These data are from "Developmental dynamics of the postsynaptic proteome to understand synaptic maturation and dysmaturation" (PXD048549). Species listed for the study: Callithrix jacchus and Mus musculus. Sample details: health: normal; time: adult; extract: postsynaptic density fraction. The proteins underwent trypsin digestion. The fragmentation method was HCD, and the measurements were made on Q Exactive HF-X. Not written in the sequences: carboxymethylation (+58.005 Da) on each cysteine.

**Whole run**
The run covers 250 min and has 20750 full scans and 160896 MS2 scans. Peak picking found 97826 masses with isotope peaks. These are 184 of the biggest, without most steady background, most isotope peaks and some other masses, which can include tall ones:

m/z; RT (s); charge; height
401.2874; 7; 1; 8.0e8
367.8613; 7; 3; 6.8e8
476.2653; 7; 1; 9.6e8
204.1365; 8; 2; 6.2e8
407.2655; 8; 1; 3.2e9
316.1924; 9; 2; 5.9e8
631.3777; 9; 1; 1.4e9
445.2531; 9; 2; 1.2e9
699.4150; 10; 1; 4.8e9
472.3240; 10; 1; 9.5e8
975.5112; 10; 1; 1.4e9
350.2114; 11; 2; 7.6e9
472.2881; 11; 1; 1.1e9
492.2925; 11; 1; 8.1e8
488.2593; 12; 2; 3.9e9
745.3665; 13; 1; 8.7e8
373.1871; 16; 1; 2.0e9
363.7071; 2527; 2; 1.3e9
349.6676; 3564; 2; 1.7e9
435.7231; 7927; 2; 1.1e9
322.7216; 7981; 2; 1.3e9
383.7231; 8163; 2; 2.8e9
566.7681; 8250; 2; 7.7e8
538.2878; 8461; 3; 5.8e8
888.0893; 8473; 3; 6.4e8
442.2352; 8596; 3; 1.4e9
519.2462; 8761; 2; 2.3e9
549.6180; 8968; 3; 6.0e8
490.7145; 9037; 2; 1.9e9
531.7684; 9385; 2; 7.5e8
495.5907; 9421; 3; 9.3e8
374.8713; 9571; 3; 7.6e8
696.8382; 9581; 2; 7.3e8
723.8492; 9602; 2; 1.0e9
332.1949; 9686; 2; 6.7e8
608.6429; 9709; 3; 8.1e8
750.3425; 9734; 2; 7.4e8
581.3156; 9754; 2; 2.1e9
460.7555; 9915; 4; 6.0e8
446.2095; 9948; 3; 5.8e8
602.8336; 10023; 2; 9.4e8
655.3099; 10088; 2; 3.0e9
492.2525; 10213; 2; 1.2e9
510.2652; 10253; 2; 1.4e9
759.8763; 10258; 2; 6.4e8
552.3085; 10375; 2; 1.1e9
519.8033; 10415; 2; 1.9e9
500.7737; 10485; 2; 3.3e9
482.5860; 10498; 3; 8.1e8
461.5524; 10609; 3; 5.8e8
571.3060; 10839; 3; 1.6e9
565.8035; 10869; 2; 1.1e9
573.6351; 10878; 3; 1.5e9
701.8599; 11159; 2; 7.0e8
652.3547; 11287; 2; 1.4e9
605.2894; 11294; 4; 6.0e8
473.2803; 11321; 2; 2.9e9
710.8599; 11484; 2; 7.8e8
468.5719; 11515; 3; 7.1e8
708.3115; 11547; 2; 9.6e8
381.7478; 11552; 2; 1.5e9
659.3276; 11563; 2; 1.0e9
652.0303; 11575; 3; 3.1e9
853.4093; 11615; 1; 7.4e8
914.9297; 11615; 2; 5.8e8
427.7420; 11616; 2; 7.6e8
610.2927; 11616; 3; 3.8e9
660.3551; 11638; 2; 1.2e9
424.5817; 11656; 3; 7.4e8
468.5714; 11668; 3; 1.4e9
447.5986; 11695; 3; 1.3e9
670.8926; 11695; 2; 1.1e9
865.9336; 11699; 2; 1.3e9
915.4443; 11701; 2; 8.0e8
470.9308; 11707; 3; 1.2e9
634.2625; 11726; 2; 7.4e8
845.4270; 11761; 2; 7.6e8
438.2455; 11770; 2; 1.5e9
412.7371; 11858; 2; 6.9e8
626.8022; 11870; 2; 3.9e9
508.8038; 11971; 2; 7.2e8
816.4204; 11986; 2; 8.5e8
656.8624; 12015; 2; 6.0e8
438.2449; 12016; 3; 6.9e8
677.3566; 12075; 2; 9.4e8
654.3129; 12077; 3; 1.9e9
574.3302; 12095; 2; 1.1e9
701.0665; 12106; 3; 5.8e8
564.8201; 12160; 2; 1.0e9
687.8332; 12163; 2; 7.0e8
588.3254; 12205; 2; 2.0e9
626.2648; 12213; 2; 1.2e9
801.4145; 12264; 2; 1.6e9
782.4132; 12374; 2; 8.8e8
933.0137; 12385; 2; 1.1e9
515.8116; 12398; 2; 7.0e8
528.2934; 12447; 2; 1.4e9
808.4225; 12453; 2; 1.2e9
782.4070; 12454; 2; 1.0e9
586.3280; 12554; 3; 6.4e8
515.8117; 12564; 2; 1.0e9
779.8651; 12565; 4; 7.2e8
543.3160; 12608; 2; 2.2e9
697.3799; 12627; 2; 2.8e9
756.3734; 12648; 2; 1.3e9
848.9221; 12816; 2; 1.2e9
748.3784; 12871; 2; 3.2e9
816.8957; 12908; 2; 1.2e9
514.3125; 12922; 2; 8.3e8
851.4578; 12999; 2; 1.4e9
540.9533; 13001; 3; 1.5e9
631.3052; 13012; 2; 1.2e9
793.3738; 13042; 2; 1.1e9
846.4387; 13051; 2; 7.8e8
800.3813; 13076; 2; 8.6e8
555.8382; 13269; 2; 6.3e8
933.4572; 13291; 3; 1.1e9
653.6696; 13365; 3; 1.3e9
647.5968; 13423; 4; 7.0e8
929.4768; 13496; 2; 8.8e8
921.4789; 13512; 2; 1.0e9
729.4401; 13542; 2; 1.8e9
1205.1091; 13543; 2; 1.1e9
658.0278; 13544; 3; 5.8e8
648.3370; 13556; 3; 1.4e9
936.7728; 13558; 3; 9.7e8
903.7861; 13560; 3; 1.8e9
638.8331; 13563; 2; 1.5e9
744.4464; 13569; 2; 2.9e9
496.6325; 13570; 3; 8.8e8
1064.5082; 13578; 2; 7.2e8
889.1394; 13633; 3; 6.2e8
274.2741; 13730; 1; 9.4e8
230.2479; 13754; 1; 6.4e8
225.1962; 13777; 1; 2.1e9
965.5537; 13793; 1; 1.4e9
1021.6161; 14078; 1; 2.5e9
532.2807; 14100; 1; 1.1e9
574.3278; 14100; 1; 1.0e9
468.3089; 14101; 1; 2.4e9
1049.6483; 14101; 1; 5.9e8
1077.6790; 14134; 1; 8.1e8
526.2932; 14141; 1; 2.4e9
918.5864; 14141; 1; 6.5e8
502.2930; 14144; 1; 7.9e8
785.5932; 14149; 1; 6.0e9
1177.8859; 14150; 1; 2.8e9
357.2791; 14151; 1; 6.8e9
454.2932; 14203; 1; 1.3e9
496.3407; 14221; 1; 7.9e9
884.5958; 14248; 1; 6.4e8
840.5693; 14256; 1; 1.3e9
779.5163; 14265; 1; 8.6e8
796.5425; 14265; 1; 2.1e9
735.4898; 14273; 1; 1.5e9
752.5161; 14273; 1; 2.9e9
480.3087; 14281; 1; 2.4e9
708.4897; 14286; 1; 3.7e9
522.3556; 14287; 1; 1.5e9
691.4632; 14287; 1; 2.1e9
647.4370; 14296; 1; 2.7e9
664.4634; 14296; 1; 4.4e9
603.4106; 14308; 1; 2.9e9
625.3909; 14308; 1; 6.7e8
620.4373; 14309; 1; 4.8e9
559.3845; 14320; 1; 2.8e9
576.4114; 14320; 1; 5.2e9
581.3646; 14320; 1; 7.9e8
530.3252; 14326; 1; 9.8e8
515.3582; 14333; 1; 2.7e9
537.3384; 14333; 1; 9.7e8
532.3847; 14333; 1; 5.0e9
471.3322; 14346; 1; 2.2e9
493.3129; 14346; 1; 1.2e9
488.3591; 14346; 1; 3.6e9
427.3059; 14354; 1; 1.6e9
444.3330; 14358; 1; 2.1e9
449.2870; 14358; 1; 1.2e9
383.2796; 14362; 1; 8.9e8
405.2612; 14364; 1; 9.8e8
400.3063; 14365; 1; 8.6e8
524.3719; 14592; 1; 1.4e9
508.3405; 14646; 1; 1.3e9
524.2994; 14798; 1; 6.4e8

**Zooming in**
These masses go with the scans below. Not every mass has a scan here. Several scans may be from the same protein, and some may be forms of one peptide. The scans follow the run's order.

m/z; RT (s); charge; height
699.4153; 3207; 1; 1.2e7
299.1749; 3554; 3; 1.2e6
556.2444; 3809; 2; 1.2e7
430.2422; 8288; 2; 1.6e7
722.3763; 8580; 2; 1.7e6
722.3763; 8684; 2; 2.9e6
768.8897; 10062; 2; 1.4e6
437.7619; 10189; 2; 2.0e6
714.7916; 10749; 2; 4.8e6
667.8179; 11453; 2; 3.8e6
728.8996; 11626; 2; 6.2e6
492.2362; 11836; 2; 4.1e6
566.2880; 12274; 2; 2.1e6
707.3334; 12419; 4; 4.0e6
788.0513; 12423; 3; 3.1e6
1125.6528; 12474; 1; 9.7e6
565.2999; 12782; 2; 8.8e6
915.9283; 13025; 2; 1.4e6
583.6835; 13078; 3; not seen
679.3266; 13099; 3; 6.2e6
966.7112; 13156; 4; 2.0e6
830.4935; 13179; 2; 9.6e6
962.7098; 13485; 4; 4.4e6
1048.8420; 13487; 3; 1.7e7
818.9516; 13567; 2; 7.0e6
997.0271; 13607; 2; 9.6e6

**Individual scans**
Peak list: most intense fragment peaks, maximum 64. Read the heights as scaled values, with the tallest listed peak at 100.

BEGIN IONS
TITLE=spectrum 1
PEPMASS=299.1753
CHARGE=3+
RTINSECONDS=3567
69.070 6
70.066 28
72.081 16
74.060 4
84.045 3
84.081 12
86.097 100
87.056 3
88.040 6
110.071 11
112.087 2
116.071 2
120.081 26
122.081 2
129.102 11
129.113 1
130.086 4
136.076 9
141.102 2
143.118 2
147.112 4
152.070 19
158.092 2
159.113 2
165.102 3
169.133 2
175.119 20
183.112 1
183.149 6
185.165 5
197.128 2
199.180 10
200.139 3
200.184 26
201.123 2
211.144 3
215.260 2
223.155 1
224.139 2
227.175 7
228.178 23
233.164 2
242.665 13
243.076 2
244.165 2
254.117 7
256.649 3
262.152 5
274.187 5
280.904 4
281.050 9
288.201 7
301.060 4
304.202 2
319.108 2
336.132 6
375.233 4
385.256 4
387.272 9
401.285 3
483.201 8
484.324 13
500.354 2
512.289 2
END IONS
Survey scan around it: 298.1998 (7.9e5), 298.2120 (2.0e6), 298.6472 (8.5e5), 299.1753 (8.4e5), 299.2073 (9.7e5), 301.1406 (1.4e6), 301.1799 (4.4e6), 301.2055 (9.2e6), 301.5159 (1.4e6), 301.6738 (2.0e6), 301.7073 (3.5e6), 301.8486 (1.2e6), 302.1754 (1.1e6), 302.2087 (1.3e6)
Best hit: NLGVHISR
Match confidence: 95%
Fragment matches: 86.097: immonium L/I, 175.119: y1, 72.081: immonium V, 110.071: immonium H, 262.152: y2, 375.233: y3, 87.056: a1, 256.649: y4^2+, 200.139: a2, 158.092: y1-17, 112.087: immonium R-17, 512.289: y4, 129.113: immonium R

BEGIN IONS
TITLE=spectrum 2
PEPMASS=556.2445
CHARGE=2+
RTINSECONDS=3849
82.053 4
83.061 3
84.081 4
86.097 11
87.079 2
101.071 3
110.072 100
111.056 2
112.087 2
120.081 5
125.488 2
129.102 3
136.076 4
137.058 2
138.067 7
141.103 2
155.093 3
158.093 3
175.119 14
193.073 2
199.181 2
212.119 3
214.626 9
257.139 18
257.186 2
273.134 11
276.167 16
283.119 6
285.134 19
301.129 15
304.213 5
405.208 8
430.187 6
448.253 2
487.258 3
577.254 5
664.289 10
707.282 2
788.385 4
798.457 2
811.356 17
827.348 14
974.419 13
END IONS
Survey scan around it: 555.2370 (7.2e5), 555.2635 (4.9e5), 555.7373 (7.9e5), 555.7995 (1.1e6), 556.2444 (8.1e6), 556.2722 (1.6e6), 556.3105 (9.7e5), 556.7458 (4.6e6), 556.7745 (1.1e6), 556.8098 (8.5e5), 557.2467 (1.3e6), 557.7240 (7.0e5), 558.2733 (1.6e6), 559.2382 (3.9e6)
Best hit: HYDQYTER
Match confidence: 98%
Fragment matches: 110.072: immonium H, 811.356: y6, 301.129: b2, 175.119: y1, 974.419: y7, 273.134: a2, 405.208: y3, 283.119: b2-18, 136.076: immonium Y, 101.071: immonium Q, 158.093: y1-17, 112.087: immonium R-17, 707.282: b5

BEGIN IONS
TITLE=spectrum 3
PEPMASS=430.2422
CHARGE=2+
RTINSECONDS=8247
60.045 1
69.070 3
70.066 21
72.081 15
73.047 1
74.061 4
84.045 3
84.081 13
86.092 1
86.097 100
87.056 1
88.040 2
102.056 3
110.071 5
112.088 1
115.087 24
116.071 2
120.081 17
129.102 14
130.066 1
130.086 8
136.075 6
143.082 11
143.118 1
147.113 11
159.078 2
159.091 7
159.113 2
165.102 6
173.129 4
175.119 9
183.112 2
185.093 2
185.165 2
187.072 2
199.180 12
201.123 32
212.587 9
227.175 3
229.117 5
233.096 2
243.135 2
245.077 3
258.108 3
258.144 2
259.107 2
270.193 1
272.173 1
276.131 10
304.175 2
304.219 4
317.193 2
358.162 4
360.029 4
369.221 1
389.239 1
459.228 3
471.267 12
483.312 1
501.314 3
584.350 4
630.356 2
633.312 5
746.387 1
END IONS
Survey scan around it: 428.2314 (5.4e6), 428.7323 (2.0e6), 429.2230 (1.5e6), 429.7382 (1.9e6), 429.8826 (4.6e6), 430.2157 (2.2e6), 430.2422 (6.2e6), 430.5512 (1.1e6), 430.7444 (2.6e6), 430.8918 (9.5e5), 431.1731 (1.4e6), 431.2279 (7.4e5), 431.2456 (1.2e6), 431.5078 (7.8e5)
Best hit: unidentified

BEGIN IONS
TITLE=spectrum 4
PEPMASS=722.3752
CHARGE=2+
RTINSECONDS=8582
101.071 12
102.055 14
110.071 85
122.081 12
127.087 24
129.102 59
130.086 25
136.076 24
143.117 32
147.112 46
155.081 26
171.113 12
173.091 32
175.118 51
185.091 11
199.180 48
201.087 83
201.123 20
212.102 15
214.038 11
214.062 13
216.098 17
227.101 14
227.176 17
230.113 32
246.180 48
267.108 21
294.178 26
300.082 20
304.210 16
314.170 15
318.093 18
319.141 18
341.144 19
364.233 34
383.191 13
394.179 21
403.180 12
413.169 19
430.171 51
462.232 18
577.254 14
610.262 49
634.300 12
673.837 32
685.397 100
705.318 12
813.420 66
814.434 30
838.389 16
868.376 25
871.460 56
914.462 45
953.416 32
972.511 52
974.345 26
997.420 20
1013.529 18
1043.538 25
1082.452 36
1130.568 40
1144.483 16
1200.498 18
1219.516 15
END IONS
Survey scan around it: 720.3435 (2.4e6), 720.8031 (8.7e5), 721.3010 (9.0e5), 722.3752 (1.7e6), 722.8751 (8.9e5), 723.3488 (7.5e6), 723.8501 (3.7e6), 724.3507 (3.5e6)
Best hit: AELSATGEPVSQVR
Match confidence: 99%
Fragment matches: 685.397: y6, 201.087: b2, 871.460: y8, 972.511: y9, 175.118: y1, 1130.568: y11, 230.113: ATG internal, 173.091: a2, 814.434: y7, 1043.538: y10, 838.389: b9-18, 314.170: b3, 212.102: ATG-18 internal, 102.055: immonium E, 383.191: b4-18, 101.071: immonium Q

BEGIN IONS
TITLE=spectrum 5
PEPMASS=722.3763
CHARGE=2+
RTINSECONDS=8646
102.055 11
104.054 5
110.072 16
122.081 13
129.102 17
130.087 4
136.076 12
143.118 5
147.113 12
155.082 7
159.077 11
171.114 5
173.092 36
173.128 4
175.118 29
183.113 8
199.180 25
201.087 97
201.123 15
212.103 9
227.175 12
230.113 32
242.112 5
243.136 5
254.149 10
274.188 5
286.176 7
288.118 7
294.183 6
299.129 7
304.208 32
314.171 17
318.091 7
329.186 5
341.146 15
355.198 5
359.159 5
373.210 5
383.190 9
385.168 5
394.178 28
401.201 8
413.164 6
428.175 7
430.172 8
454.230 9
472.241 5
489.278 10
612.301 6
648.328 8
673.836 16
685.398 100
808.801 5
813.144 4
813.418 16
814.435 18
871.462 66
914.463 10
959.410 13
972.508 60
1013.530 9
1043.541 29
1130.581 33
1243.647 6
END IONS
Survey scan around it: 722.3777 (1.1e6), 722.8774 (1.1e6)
The same precursor as scan 4. Recurring here: scan 4's b3, y1, y6, y7, y8, y9, y10 and y11.
Best hit: AELSATGEPVSQVR
Match confidence: 99%
Fragment matches: 685.398: y6, 201.087: b2, 871.462: y8, 972.508: y9, 173.092: a2, 1130.581: y11, 230.113: ATG internal, 175.118: y1, 1043.541: y10, 814.435: y7, 314.171: b3, 201.123: LS internal, 102.055: immonium E, 159.077: SA internal, 489.278: y4, 212.103: ATG-18 internal, 383.190: b4-18, 454.230: b5-18, 183.113: LS-18 internal, 401.201: b4, 286.176: a3, 288.118: TGE internal, 612.301: b7-18, 1243.647: y12, 472.241: b5, 373.210: a4, 274.188: y2, 385.168: TGEP internal, 173.128: LS-28 internal

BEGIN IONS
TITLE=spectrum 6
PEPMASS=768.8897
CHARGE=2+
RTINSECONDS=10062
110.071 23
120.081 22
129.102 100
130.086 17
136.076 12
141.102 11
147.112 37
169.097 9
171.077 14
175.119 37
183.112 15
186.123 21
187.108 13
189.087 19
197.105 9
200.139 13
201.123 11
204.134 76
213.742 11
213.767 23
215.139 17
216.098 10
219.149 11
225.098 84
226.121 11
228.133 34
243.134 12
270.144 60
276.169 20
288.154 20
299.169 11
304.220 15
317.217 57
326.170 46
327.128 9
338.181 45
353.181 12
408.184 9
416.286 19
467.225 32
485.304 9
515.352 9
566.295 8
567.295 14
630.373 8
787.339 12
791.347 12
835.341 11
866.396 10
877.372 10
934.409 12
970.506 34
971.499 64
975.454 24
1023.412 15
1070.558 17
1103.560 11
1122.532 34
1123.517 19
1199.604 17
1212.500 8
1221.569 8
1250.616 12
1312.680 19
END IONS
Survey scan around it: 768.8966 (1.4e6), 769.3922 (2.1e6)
Best hit: SHLEVPLEENVN[Deamidated]R
Match confidence: 40%
Other candidates: SHLEVPLEEN[Deamidated]VNR, probability 5%
The peaks do not settle the modification site.
Fragment matches for the first candidate: 225.098: b2, 326.170: EVP internal, 338.181: b3, 175.119: y1, 467.225: b4, 110.071: immonium H, 1312.680: y11, 1070.558: y9, 1199.604: y10, 197.105: a2, 566.295: b5

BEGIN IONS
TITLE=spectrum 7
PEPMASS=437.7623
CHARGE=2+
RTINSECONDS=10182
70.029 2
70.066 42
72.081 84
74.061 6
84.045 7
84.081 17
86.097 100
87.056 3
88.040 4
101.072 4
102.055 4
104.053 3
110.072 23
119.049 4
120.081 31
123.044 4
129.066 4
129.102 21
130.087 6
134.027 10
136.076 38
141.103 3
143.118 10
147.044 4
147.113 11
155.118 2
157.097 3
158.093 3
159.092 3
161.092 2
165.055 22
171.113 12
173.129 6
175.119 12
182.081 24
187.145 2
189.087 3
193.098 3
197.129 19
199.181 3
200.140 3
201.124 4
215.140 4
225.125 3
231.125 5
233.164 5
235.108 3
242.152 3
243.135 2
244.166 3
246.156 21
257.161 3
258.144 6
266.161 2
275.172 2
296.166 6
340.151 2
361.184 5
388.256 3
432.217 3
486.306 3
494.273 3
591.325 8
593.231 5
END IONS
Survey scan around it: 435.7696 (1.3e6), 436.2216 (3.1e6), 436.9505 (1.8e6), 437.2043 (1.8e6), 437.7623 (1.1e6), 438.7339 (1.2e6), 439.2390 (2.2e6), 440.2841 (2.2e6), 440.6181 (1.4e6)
Best hit: AVLPTAFR
Match confidence: 30%
Fragment matches: 86.097: immonium L/I, 72.081: immonium V, 70.066: immonium P, 120.081: immonium F, 175.119: y1, 171.113: b2, 143.118: a2, 591.325: y5, 74.061: immonium T, 296.166: y5^2+, 158.093: y1-17, 494.273: y4

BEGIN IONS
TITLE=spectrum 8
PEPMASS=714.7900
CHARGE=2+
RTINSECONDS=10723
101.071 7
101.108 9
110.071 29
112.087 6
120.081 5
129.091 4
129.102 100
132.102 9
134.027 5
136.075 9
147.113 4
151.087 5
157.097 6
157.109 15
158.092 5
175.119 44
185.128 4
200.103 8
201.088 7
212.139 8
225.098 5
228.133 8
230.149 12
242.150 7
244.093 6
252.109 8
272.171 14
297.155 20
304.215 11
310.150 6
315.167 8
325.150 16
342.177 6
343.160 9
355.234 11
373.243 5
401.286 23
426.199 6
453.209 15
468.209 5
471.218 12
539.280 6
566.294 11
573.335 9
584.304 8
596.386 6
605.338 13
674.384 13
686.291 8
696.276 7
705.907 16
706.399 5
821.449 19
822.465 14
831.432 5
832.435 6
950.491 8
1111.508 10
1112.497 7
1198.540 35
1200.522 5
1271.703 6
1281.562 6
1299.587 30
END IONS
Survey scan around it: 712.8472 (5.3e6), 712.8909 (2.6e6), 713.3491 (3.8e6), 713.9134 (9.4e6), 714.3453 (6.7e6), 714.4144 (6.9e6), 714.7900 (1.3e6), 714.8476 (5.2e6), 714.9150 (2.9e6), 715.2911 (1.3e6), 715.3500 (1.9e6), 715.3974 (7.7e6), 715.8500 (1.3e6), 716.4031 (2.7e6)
Best hit: unidentified

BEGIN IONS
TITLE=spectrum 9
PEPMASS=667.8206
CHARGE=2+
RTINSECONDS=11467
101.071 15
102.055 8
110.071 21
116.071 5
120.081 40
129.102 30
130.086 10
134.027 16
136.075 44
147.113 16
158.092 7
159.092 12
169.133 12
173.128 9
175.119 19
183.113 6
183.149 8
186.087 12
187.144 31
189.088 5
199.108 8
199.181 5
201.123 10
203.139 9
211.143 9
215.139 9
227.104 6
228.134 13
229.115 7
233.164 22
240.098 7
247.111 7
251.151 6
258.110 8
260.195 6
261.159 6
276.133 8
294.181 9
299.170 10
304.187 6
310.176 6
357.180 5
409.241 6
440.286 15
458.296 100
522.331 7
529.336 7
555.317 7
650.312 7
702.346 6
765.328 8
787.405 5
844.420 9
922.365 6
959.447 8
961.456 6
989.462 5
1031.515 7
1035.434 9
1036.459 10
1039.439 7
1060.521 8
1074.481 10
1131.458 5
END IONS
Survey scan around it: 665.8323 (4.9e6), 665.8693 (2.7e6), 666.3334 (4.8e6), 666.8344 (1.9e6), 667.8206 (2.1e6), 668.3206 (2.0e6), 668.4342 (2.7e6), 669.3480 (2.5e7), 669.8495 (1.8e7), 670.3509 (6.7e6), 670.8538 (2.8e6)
Best hit: IFDDGPCPLTAK
Match confidence: 99%
Fragment matches: 120.081: immonium F, 129.102: y1-18, 233.164: a2, 147.113: y1, 1074.481: y10, 201.123: y2-17, 130.086: y1-17, 844.420: y8, 959.447: y9, 529.336: y5, 261.159: b2, 787.405: y7

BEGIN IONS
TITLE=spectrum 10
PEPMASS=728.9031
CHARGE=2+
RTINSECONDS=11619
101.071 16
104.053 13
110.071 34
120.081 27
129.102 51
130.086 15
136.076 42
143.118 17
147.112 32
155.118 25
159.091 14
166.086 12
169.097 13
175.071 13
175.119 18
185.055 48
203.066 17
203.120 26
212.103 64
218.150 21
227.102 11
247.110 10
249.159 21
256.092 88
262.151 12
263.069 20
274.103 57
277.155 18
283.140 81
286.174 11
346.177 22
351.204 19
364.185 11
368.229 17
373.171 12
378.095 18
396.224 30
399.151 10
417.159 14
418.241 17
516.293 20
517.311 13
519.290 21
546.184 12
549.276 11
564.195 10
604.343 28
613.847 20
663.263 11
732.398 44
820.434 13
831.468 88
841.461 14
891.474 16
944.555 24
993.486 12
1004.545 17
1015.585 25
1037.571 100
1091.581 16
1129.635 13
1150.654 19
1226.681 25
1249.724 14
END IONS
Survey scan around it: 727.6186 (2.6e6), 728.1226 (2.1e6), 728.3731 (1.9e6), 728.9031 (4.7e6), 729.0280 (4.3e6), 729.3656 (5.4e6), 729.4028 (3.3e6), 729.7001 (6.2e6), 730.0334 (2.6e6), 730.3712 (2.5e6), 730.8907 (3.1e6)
Best hit: VMPNAIVQSVGVSR
Match confidence: 99%
Fragment matches: 831.468: y8, 283.140: PNA internal, 732.398: y7, 396.224: PNAI internal, 604.343: y6, 203.120: a2, 1226.681: y12, 1015.585: y10, 944.555: y9, 613.847: y12^2+, 175.119: y1, 418.241: y4, 101.071: immonium Q, 104.053: immonium M, 517.311: y5, 1129.635: y11, 262.151: y2

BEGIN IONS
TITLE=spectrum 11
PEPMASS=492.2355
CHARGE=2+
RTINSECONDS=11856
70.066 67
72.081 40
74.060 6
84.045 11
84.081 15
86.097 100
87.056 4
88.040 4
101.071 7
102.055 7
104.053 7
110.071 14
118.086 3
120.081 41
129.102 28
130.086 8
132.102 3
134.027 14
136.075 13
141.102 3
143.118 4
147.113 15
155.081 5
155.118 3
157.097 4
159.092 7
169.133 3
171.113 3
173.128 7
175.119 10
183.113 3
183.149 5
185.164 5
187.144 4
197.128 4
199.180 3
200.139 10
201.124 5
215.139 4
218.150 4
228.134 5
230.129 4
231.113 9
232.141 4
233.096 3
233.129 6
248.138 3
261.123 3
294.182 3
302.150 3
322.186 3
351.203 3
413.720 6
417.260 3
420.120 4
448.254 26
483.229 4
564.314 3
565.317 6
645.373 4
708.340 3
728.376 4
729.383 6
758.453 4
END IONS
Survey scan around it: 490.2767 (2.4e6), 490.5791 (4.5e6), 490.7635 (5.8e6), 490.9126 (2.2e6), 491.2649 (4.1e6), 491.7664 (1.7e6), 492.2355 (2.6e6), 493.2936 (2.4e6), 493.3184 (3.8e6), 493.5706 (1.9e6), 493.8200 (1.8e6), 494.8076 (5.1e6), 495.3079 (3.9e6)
Best hit: QFCVPGFK
Match confidence: 99%
Fragment matches: 70.066: immonium P, 120.081: immonium F, 72.081: immonium V, 129.102: y1-18, 448.254: y4, 147.113: y1, 84.081: immonium K-17, 84.045: immonium Q-17, 130.086: y1-17, 101.071: a1, 483.229: parent-18^2+, 420.120: b3-17, 294.182: y2, 248.138: a2, 302.150: PGF internal, 708.340: y6, 351.203: y3

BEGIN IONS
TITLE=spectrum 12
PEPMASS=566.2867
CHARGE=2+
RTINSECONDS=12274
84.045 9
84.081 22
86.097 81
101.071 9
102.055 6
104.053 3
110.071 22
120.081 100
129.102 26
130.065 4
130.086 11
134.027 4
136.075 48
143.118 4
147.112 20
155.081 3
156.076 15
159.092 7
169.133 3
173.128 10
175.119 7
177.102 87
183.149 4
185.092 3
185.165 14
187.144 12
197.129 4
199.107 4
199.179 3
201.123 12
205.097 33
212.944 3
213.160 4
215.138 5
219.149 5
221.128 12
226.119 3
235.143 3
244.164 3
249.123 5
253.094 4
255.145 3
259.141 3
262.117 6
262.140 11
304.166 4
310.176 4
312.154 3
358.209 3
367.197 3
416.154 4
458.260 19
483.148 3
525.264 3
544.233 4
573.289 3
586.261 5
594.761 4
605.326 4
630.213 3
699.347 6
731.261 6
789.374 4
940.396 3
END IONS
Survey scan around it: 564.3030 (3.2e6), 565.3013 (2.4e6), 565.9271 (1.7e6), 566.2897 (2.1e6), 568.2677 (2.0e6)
Best hit: no reliable match

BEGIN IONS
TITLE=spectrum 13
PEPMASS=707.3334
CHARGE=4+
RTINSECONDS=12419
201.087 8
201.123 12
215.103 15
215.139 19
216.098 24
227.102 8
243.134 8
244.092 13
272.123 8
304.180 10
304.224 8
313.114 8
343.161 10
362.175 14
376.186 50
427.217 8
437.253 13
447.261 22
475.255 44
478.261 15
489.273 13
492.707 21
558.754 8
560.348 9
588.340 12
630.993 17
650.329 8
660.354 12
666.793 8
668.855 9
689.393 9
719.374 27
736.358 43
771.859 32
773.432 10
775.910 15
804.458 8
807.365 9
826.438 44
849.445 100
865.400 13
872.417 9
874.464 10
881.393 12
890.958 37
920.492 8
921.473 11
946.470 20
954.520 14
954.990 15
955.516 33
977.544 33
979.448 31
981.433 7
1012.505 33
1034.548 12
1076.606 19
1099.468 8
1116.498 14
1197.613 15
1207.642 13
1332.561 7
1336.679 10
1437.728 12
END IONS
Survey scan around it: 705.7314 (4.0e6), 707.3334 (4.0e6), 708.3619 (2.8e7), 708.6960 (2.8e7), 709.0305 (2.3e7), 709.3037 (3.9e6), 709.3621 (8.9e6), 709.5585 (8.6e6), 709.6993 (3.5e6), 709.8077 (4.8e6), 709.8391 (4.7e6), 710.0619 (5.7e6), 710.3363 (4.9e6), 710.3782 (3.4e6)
Best hit: ALKCEEHDVSLPLSEHNEPWFMR with an M+1 precursor
Match confidence: 90%
Fragment matches: 736.358: y5, 771.859: y12^2+, 979.448: y7, 492.707: b8^2+, 1116.498: y8, 865.400: y6, 558.754: y8^2+, 666.793: y10^2+, 1099.468: y8-17

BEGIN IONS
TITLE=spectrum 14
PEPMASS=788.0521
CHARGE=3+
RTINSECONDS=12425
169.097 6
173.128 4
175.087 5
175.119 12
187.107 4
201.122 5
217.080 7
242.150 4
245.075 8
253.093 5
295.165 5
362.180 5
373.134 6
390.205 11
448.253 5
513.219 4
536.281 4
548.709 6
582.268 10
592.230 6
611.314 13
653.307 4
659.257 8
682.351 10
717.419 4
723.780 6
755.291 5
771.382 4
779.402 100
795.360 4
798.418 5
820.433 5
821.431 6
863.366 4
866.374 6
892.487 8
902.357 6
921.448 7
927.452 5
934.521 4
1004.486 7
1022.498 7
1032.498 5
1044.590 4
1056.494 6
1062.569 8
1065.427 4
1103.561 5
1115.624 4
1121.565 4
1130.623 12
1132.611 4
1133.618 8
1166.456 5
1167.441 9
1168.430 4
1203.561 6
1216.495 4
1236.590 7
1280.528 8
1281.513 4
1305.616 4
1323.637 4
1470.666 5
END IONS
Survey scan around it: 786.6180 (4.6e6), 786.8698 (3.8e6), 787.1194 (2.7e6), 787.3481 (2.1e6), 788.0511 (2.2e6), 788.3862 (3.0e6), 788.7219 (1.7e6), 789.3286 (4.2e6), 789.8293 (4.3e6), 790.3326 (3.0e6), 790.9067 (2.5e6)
Best hit: GCILHPELTVDSM[Oxidation]IPAYATTR
Match confidence: 99%
Fragment matches: 779.402: y7, 611.314: y5, 175.119: y1, 390.205: y7^2+, 582.268: b5, 682.351: y6, 892.487: y8, 1004.486: b9-18, 1022.498: b9, 921.448: b8, 1236.590: b11, 169.097: PA internal, 1470.666: b13, 201.122: TV internal, 448.253: y4, 1103.561: b10-18, 1121.565: b10, 173.128: TV-28 internal, 1305.616: b12-18, 653.307: b12-18^2+

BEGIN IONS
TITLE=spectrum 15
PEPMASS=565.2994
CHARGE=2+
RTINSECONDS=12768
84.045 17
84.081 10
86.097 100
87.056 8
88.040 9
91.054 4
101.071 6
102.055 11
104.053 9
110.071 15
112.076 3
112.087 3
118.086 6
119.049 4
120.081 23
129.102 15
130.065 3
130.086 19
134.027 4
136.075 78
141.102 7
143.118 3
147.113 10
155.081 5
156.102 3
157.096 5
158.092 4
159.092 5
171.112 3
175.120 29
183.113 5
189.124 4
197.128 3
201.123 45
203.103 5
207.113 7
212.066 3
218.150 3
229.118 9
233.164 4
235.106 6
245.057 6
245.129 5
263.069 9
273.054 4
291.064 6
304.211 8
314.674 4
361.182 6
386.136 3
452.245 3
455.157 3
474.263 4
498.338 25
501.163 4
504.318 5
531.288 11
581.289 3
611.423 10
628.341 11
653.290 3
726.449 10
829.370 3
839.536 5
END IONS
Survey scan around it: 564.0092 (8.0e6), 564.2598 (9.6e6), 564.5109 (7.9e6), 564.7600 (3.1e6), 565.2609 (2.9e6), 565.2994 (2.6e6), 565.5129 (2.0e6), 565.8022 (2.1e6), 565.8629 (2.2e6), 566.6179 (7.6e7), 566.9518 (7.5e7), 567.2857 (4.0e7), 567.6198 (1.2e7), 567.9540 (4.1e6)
Best hit: ECLDLPLLR
Match confidence: 99%
Fragment matches: 86.097: immonium L/I, 175.120: y1, 498.338: y4, 84.045: immonium E-18, 102.055: a1, 726.449: y6, 611.423: y5, 88.040: immonium D, 263.069: a2, 291.064: b2, 839.536: y7, 501.163: b4-18, 158.092: y1-17, 273.054: b2-18, 386.136: b3-18, 112.087: immonium R-17

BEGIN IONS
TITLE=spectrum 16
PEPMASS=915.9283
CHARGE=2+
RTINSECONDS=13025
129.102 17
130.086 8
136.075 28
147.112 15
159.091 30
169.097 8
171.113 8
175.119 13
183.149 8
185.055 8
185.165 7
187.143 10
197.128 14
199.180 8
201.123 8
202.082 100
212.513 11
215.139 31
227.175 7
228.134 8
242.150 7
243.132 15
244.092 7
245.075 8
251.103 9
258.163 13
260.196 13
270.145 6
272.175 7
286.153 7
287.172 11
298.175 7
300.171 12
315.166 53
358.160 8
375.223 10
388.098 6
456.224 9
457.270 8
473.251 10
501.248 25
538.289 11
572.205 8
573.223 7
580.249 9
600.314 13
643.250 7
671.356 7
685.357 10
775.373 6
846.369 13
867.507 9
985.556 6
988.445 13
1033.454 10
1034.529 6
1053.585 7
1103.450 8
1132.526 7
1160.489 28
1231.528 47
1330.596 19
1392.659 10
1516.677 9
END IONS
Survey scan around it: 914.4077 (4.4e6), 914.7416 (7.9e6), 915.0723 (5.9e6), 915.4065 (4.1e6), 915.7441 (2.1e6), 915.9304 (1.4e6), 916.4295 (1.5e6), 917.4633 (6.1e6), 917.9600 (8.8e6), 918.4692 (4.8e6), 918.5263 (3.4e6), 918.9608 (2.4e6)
Best hit: SNIWVAGDAACFYDIK
Match confidence: 90%
Fragment matches: 202.082: b2, 315.166: b3, 1231.528: y11, 159.091: immonium W, 136.075: immonium Y, 1160.489: y10, 501.248: b4, 1330.596: y12, 129.102: y1-18, 147.112: y1, 260.196: y2, 600.314: b5, 988.445: y8, 846.369: y6, 300.171: IW internal, 287.172: a3, 538.289: y4, 473.251: a4, 375.223: y3, 685.357: y5, 1516.677: y13, 130.086: y1-17, 185.055: b2-17, 228.134: NI internal, 171.113: VA internal, 272.175: IW-28 internal, 244.092: AGD internal, 671.356: b6, 286.153: WV internal

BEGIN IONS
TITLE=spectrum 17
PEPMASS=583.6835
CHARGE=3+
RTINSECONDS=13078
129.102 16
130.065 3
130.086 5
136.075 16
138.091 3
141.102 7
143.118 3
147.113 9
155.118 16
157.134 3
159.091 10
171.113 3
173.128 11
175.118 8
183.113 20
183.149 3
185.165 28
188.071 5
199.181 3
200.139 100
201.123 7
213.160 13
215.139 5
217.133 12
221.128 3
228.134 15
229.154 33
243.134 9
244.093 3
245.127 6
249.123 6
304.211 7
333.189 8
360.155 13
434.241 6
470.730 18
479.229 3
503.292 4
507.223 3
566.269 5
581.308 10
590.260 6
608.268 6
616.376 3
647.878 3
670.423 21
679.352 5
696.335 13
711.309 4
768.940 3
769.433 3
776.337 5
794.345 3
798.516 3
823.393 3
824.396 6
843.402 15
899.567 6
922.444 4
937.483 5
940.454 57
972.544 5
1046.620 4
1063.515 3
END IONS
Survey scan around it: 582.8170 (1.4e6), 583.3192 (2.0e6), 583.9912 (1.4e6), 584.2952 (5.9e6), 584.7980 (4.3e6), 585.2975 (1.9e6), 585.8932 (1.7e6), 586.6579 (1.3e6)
Best hit: LVLEFTFTKPVLSVR
Match confidence: 90%
Fragment matches: 185.165: a2, 670.423: y6, 213.160: b2, 175.118: y1, 899.567: y8, 647.878: y11^2+, 798.516: y7, 768.940: y13^2+
Likely also present: NLPFDFTWK, 2+, precursor 584.29. Ions: 147.113: y1, 228.134: b2, 333.189: y2, 434.241: y3, 581.308: y4, 696.335: y5, 843.402: y6, 940.454: y7

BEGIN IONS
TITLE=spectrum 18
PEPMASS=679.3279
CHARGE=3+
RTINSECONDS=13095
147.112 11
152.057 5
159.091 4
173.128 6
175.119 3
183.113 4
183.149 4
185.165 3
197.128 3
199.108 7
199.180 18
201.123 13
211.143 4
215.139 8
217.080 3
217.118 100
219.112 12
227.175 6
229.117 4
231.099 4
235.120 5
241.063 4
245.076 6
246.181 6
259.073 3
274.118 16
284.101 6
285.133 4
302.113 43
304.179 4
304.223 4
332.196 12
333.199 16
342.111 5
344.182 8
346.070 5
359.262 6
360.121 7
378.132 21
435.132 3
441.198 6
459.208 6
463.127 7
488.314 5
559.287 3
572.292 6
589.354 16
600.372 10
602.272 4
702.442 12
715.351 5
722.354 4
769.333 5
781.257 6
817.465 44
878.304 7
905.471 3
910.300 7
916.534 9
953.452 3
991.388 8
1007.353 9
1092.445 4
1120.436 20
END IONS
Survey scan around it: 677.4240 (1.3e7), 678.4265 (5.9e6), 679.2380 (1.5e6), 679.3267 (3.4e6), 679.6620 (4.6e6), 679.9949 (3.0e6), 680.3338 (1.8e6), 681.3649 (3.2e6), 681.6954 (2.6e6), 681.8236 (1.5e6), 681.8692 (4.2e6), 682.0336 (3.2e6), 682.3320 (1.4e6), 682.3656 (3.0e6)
Best hit: IPHFGYCDEVDLTELVK
Match confidence: 99%
Fragment matches: 817.465: y7, 1120.436: b9, 589.354: y5, 702.442: y6, 147.112: y1, 916.534: y8, 991.388: b8, 344.182: LTE internal, 246.181: y2, 459.208: DLTE internal, 572.292: y10-17^2+, 359.262: y3, 715.351: b6, 602.272: PHFGY internal, 1092.445: a9, 211.143: b2, 183.149: a2

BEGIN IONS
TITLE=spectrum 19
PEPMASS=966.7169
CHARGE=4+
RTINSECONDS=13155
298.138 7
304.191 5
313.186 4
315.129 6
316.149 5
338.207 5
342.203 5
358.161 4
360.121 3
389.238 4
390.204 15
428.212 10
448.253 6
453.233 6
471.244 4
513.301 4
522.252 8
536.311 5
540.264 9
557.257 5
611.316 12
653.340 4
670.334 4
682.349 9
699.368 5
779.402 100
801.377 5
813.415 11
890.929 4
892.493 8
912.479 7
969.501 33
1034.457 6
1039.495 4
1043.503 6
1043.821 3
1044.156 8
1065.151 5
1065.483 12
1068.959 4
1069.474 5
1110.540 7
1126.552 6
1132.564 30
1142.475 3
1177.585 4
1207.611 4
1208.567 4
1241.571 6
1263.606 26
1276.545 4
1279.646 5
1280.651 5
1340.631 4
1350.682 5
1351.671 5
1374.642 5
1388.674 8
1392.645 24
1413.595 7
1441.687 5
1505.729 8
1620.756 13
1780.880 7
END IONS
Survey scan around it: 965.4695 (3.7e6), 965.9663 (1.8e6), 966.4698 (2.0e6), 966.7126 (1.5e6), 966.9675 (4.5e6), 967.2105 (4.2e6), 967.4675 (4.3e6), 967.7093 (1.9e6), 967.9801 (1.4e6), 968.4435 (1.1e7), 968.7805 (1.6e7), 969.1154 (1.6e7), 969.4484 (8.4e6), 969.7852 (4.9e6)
Relative to scan 14, the neutral mass is about 1501.70 Da heavier. Recurring here: that scan's y4, y5, y6, y7, y7^2+ and y8.
Best hit: ELLDSLPM[Oxidation]DAYTHGCILHPELTVDSM[Oxidation]IPAYATTR
Match confidence: 90%
Fragment matches: 779.402: y7, 390.204: y7^2+, 1065.483: y28^3+ isotope, 611.316: y5, 540.264: b5-18, 682.349: y6, 892.493: y8, 1780.880: y16, 298.138: LDS-18 internal, 1241.571: y11, 453.233: b4-18, 1126.552: y10, 448.253: y4, 338.207: b3-18, 316.149: LDS internal, 1441.687: y13, 1065.151: y28^3+, 342.203: LLD internal, 1177.585: y11-64, 890.929: y16^2+, 471.244: b4, 1340.631: y12, 653.340: b6-18, 360.121: PM[Oxidation]D internal

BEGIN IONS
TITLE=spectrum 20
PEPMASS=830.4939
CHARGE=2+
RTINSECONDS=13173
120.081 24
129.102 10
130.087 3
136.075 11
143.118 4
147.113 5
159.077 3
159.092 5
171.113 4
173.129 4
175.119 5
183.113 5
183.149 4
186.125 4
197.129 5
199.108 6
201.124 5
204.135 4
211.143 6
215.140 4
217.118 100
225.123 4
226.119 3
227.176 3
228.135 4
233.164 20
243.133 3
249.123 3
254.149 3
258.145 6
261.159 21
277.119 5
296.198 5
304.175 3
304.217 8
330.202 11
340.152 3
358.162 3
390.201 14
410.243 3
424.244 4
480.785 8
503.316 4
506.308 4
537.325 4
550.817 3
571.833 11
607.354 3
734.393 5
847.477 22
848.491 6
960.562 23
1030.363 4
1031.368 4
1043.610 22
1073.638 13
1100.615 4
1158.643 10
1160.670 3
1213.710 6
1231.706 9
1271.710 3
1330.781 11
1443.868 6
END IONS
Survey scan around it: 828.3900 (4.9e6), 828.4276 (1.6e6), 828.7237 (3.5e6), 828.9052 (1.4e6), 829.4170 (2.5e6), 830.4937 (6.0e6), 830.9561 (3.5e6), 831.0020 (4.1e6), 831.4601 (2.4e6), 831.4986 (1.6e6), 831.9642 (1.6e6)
Best hit: VLGHVNNILISAVLPT
Match confidence: 99%
Fragment matches: 217.118: y2, 960.562: b9, 847.477: b8, 1073.638: b10, 330.202: y3, 1330.781: b13, 571.833: b11-18^2+, 1231.706: b12, 480.785: b9^2+, 1213.710: b12-18, 1443.868: b14, 258.145: SAV internal, 211.143: LP internal, 199.108: y2-18, 734.393: b7, 183.113: IS-18 internal, 201.124: IS internal, 537.325: b10^2+, 183.149: LP-28 internal, 506.308: b5, 173.129: IS-28 internal, 228.135: NI internal, 424.244: b8^2+, 171.113: LG internal, 143.118: LG-28 internal, 227.176: IL internal, 607.354: b12-18^2+, 1160.670: b11, 159.077: SA internal

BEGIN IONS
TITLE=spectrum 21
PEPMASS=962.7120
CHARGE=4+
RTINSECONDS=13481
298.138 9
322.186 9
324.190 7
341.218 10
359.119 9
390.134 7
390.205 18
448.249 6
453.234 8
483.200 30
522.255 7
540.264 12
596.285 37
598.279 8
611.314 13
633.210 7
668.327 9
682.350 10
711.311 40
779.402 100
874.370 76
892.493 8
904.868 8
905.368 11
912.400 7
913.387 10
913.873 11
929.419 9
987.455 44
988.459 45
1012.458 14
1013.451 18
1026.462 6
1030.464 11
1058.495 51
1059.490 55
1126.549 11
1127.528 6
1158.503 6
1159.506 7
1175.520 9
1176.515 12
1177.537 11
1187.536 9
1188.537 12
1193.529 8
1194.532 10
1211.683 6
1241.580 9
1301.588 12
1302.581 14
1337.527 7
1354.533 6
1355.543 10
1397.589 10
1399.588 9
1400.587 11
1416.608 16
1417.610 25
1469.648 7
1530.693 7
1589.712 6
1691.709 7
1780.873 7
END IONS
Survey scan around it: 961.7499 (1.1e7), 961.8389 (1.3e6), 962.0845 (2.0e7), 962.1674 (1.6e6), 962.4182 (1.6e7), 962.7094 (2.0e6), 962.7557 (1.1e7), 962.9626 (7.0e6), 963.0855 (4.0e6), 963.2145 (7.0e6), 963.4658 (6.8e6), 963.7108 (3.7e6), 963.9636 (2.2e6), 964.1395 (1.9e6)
Relative to scan 19, this peptide measures about 16.02 Da lighter. The peaks in common include scan 19's y5, y6, y7, y7^2+, y8, y10, y11 and y16.
Best hit: ELLDSLPMDAYTHGCILHPELTVDSM[Oxidation]IPAYATTR
Match confidence: 60%
Fragment matches: 779.402: y7, 390.205: y7^2+, 611.314: y5, 540.264: b5-18, 1126.549: y10, 682.350: y6, 1241.580: y11, 892.493: y8, 453.234: b4-18, 1780.873: y16, 448.249: y4

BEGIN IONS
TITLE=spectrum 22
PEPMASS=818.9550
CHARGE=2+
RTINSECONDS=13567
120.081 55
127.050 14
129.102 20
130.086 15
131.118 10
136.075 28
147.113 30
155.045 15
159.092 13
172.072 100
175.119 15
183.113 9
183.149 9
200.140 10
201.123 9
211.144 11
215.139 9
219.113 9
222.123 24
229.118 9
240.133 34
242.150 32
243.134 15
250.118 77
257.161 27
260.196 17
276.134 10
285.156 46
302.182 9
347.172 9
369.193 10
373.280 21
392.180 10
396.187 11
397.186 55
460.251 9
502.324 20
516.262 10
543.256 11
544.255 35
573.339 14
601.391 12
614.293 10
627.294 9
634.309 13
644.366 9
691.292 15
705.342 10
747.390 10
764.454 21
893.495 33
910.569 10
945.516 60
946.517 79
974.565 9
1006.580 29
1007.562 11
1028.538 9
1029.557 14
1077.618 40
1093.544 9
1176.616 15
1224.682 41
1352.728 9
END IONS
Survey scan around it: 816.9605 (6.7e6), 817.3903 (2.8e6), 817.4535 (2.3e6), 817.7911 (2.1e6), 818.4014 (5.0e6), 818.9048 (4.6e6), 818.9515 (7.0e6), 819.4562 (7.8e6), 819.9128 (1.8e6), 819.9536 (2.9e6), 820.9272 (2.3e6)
Best hit: GNIQFAIEYVELLK
Match confidence: 99%
Fragment matches: 172.072: b2, 120.081: immonium F, 285.156: b3, 1224.682: y10, 1077.618: y9, 893.495: y7, 242.150: IQ internal, 147.113: y1, 1006.580: y8, 136.075: immonium Y, 257.161: a3, 373.280: y3, 764.454: y6, 129.102: y1-18, 502.324: y4, 260.196: y2, 155.045: b2-17, 243.134: IE internal, 130.086: y1-17, 601.391: y5, 396.187: b4-17, 543.256: b5-17, 392.180: EYV internal, 614.293: b6-17, 276.134: QF internal, 229.118: VE internal, 219.113: FA internal, 215.139: IE-28 internal, 460.251: IQFA internal, 201.123: VE-28 internal, 347.172: QFA internal

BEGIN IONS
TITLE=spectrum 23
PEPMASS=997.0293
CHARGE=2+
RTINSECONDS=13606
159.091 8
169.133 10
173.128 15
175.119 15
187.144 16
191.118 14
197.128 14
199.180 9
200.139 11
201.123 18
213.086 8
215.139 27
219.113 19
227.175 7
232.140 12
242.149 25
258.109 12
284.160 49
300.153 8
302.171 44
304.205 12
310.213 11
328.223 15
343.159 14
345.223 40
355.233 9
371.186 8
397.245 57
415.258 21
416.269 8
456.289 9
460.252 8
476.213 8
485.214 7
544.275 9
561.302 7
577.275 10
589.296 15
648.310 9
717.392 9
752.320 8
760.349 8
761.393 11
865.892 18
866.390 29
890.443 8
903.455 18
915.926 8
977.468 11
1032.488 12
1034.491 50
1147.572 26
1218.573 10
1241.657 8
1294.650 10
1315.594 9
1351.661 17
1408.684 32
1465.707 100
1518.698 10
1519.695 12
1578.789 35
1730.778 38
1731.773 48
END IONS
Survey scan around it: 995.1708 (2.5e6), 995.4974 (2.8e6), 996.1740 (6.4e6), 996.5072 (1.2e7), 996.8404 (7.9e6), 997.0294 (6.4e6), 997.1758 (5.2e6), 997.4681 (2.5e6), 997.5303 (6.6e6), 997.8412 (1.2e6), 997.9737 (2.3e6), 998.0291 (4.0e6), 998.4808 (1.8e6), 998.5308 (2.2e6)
Best hit: SITIIGGGFLGSELACALGR
Match confidence: 99%
Fragment matches: 1465.707: y15, 397.245: b4-18, 1034.491: y10, 284.160: b3-18, 302.171: b3, 345.223: y3, 1578.789: y16, 1408.684: y14, 215.139: IT internal, 1147.572: y11, 242.149: ALG internal, 415.258: b4, 201.123: b2, 1351.661: y13, 187.144: IT-28 internal, 175.119: y1, 173.128: a2, 328.223: ITI internal, 197.128: IT-18 internal, 232.140: y2, 977.468: y9, 761.393: y7, 310.213: ITI-18 internal, 1294.650: y12, 577.275: y5, 199.180: II-28 internal, 648.310: y6, 890.443: y8, 227.175: II internal

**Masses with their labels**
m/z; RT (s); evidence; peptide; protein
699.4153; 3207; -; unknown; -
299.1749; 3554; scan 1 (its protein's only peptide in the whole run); NLGVHISR; Smap1 (or a close relative) (rests on one peptide)
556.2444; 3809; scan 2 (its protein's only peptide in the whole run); HYDQYTER; HTH CENPB-type domain-containing protein (A0A5F4W7S4) (rests on one peptide)
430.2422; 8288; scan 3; unknown; -
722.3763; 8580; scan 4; AELSATGEPVSQVR; AIFM1
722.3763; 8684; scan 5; AELSATGEPVSQVR; AIFM1
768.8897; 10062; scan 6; SHLEVPLEENVN[Deamidated]R (only a guess); CCDC124, if the peptide is right
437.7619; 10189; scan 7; AVLPTAFR (only a guess); GDAP1, if the peptide is right
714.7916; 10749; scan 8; unknown; -
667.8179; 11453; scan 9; IFDDGPCPLTAK; SLC44A2
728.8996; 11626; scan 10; VMPNAIVQSVGVSR; AIFM1
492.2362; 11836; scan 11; QFCVPGFK; SLC44A2
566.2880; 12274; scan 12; unknown; -
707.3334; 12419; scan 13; ALKCEEHDVSLPLSEHNEPWFMR with an M+1 precursor; GDAP1
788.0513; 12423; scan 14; GCILHPELTVDSM[Oxidation]IPAYATTR; GDAP1
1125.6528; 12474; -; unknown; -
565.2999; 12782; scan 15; ECLDLPLLR; SYTL2
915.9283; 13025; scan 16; SNIWVAGDAACFYDIK; AIFM1
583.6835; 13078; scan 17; LVLEFTFTKPVLSVR; WDR45
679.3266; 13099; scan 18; IPHFGYCDEVDLTELVK; DBT
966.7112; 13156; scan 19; ELLDSLPM[Oxidation]DAYTHGCILHPELTVDSM[Oxidation]IPAYATTR; GDAP1
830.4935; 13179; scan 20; VLGHVNNILISAVLPT; GDAP1
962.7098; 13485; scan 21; ELLDSLPMDAYTHGCILHPELTVDSM[Oxidation]IPAYATTR (uncertain); GDAP1, if the peptide is right
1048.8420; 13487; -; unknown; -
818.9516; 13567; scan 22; GNIQFAIEYVELLK; SYTL2
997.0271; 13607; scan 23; SITIIGGGFLGSELACALGR; AIFM1

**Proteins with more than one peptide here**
- Scans 4, 5, 10, 16 and 23: 4 peptides of Apoptosis-inducing factor 1, mitochondrial (AIFM1, U3EW82). These scans cover residues 113-126, 301-320, 362-375 and 430-445 of its 612 residues.
- Scans 9 and 11: 2 peptides of Choline transporter-like protein (SLC44A2, A0A2R8MW25). These scans cover residues 137-144 and 395-406 of its 711 residues.
- Scans 13, 14, 19 and 20: 4 peptides of Ganglioside-induced differentiation-associated protein 1 (GDAP1, F6REU6). These scans cover residues 48-70, 126-159 and 292-307 of its 358 residues. Scans 7 and 21 may belong here too.
- Scans 15 and 22: 2 peptides of Synaptotagmin-like protein 2 (SYTL2, F7IQS2). These scans cover residues 1920-1933 and 2090-2098 of its 2224 residues.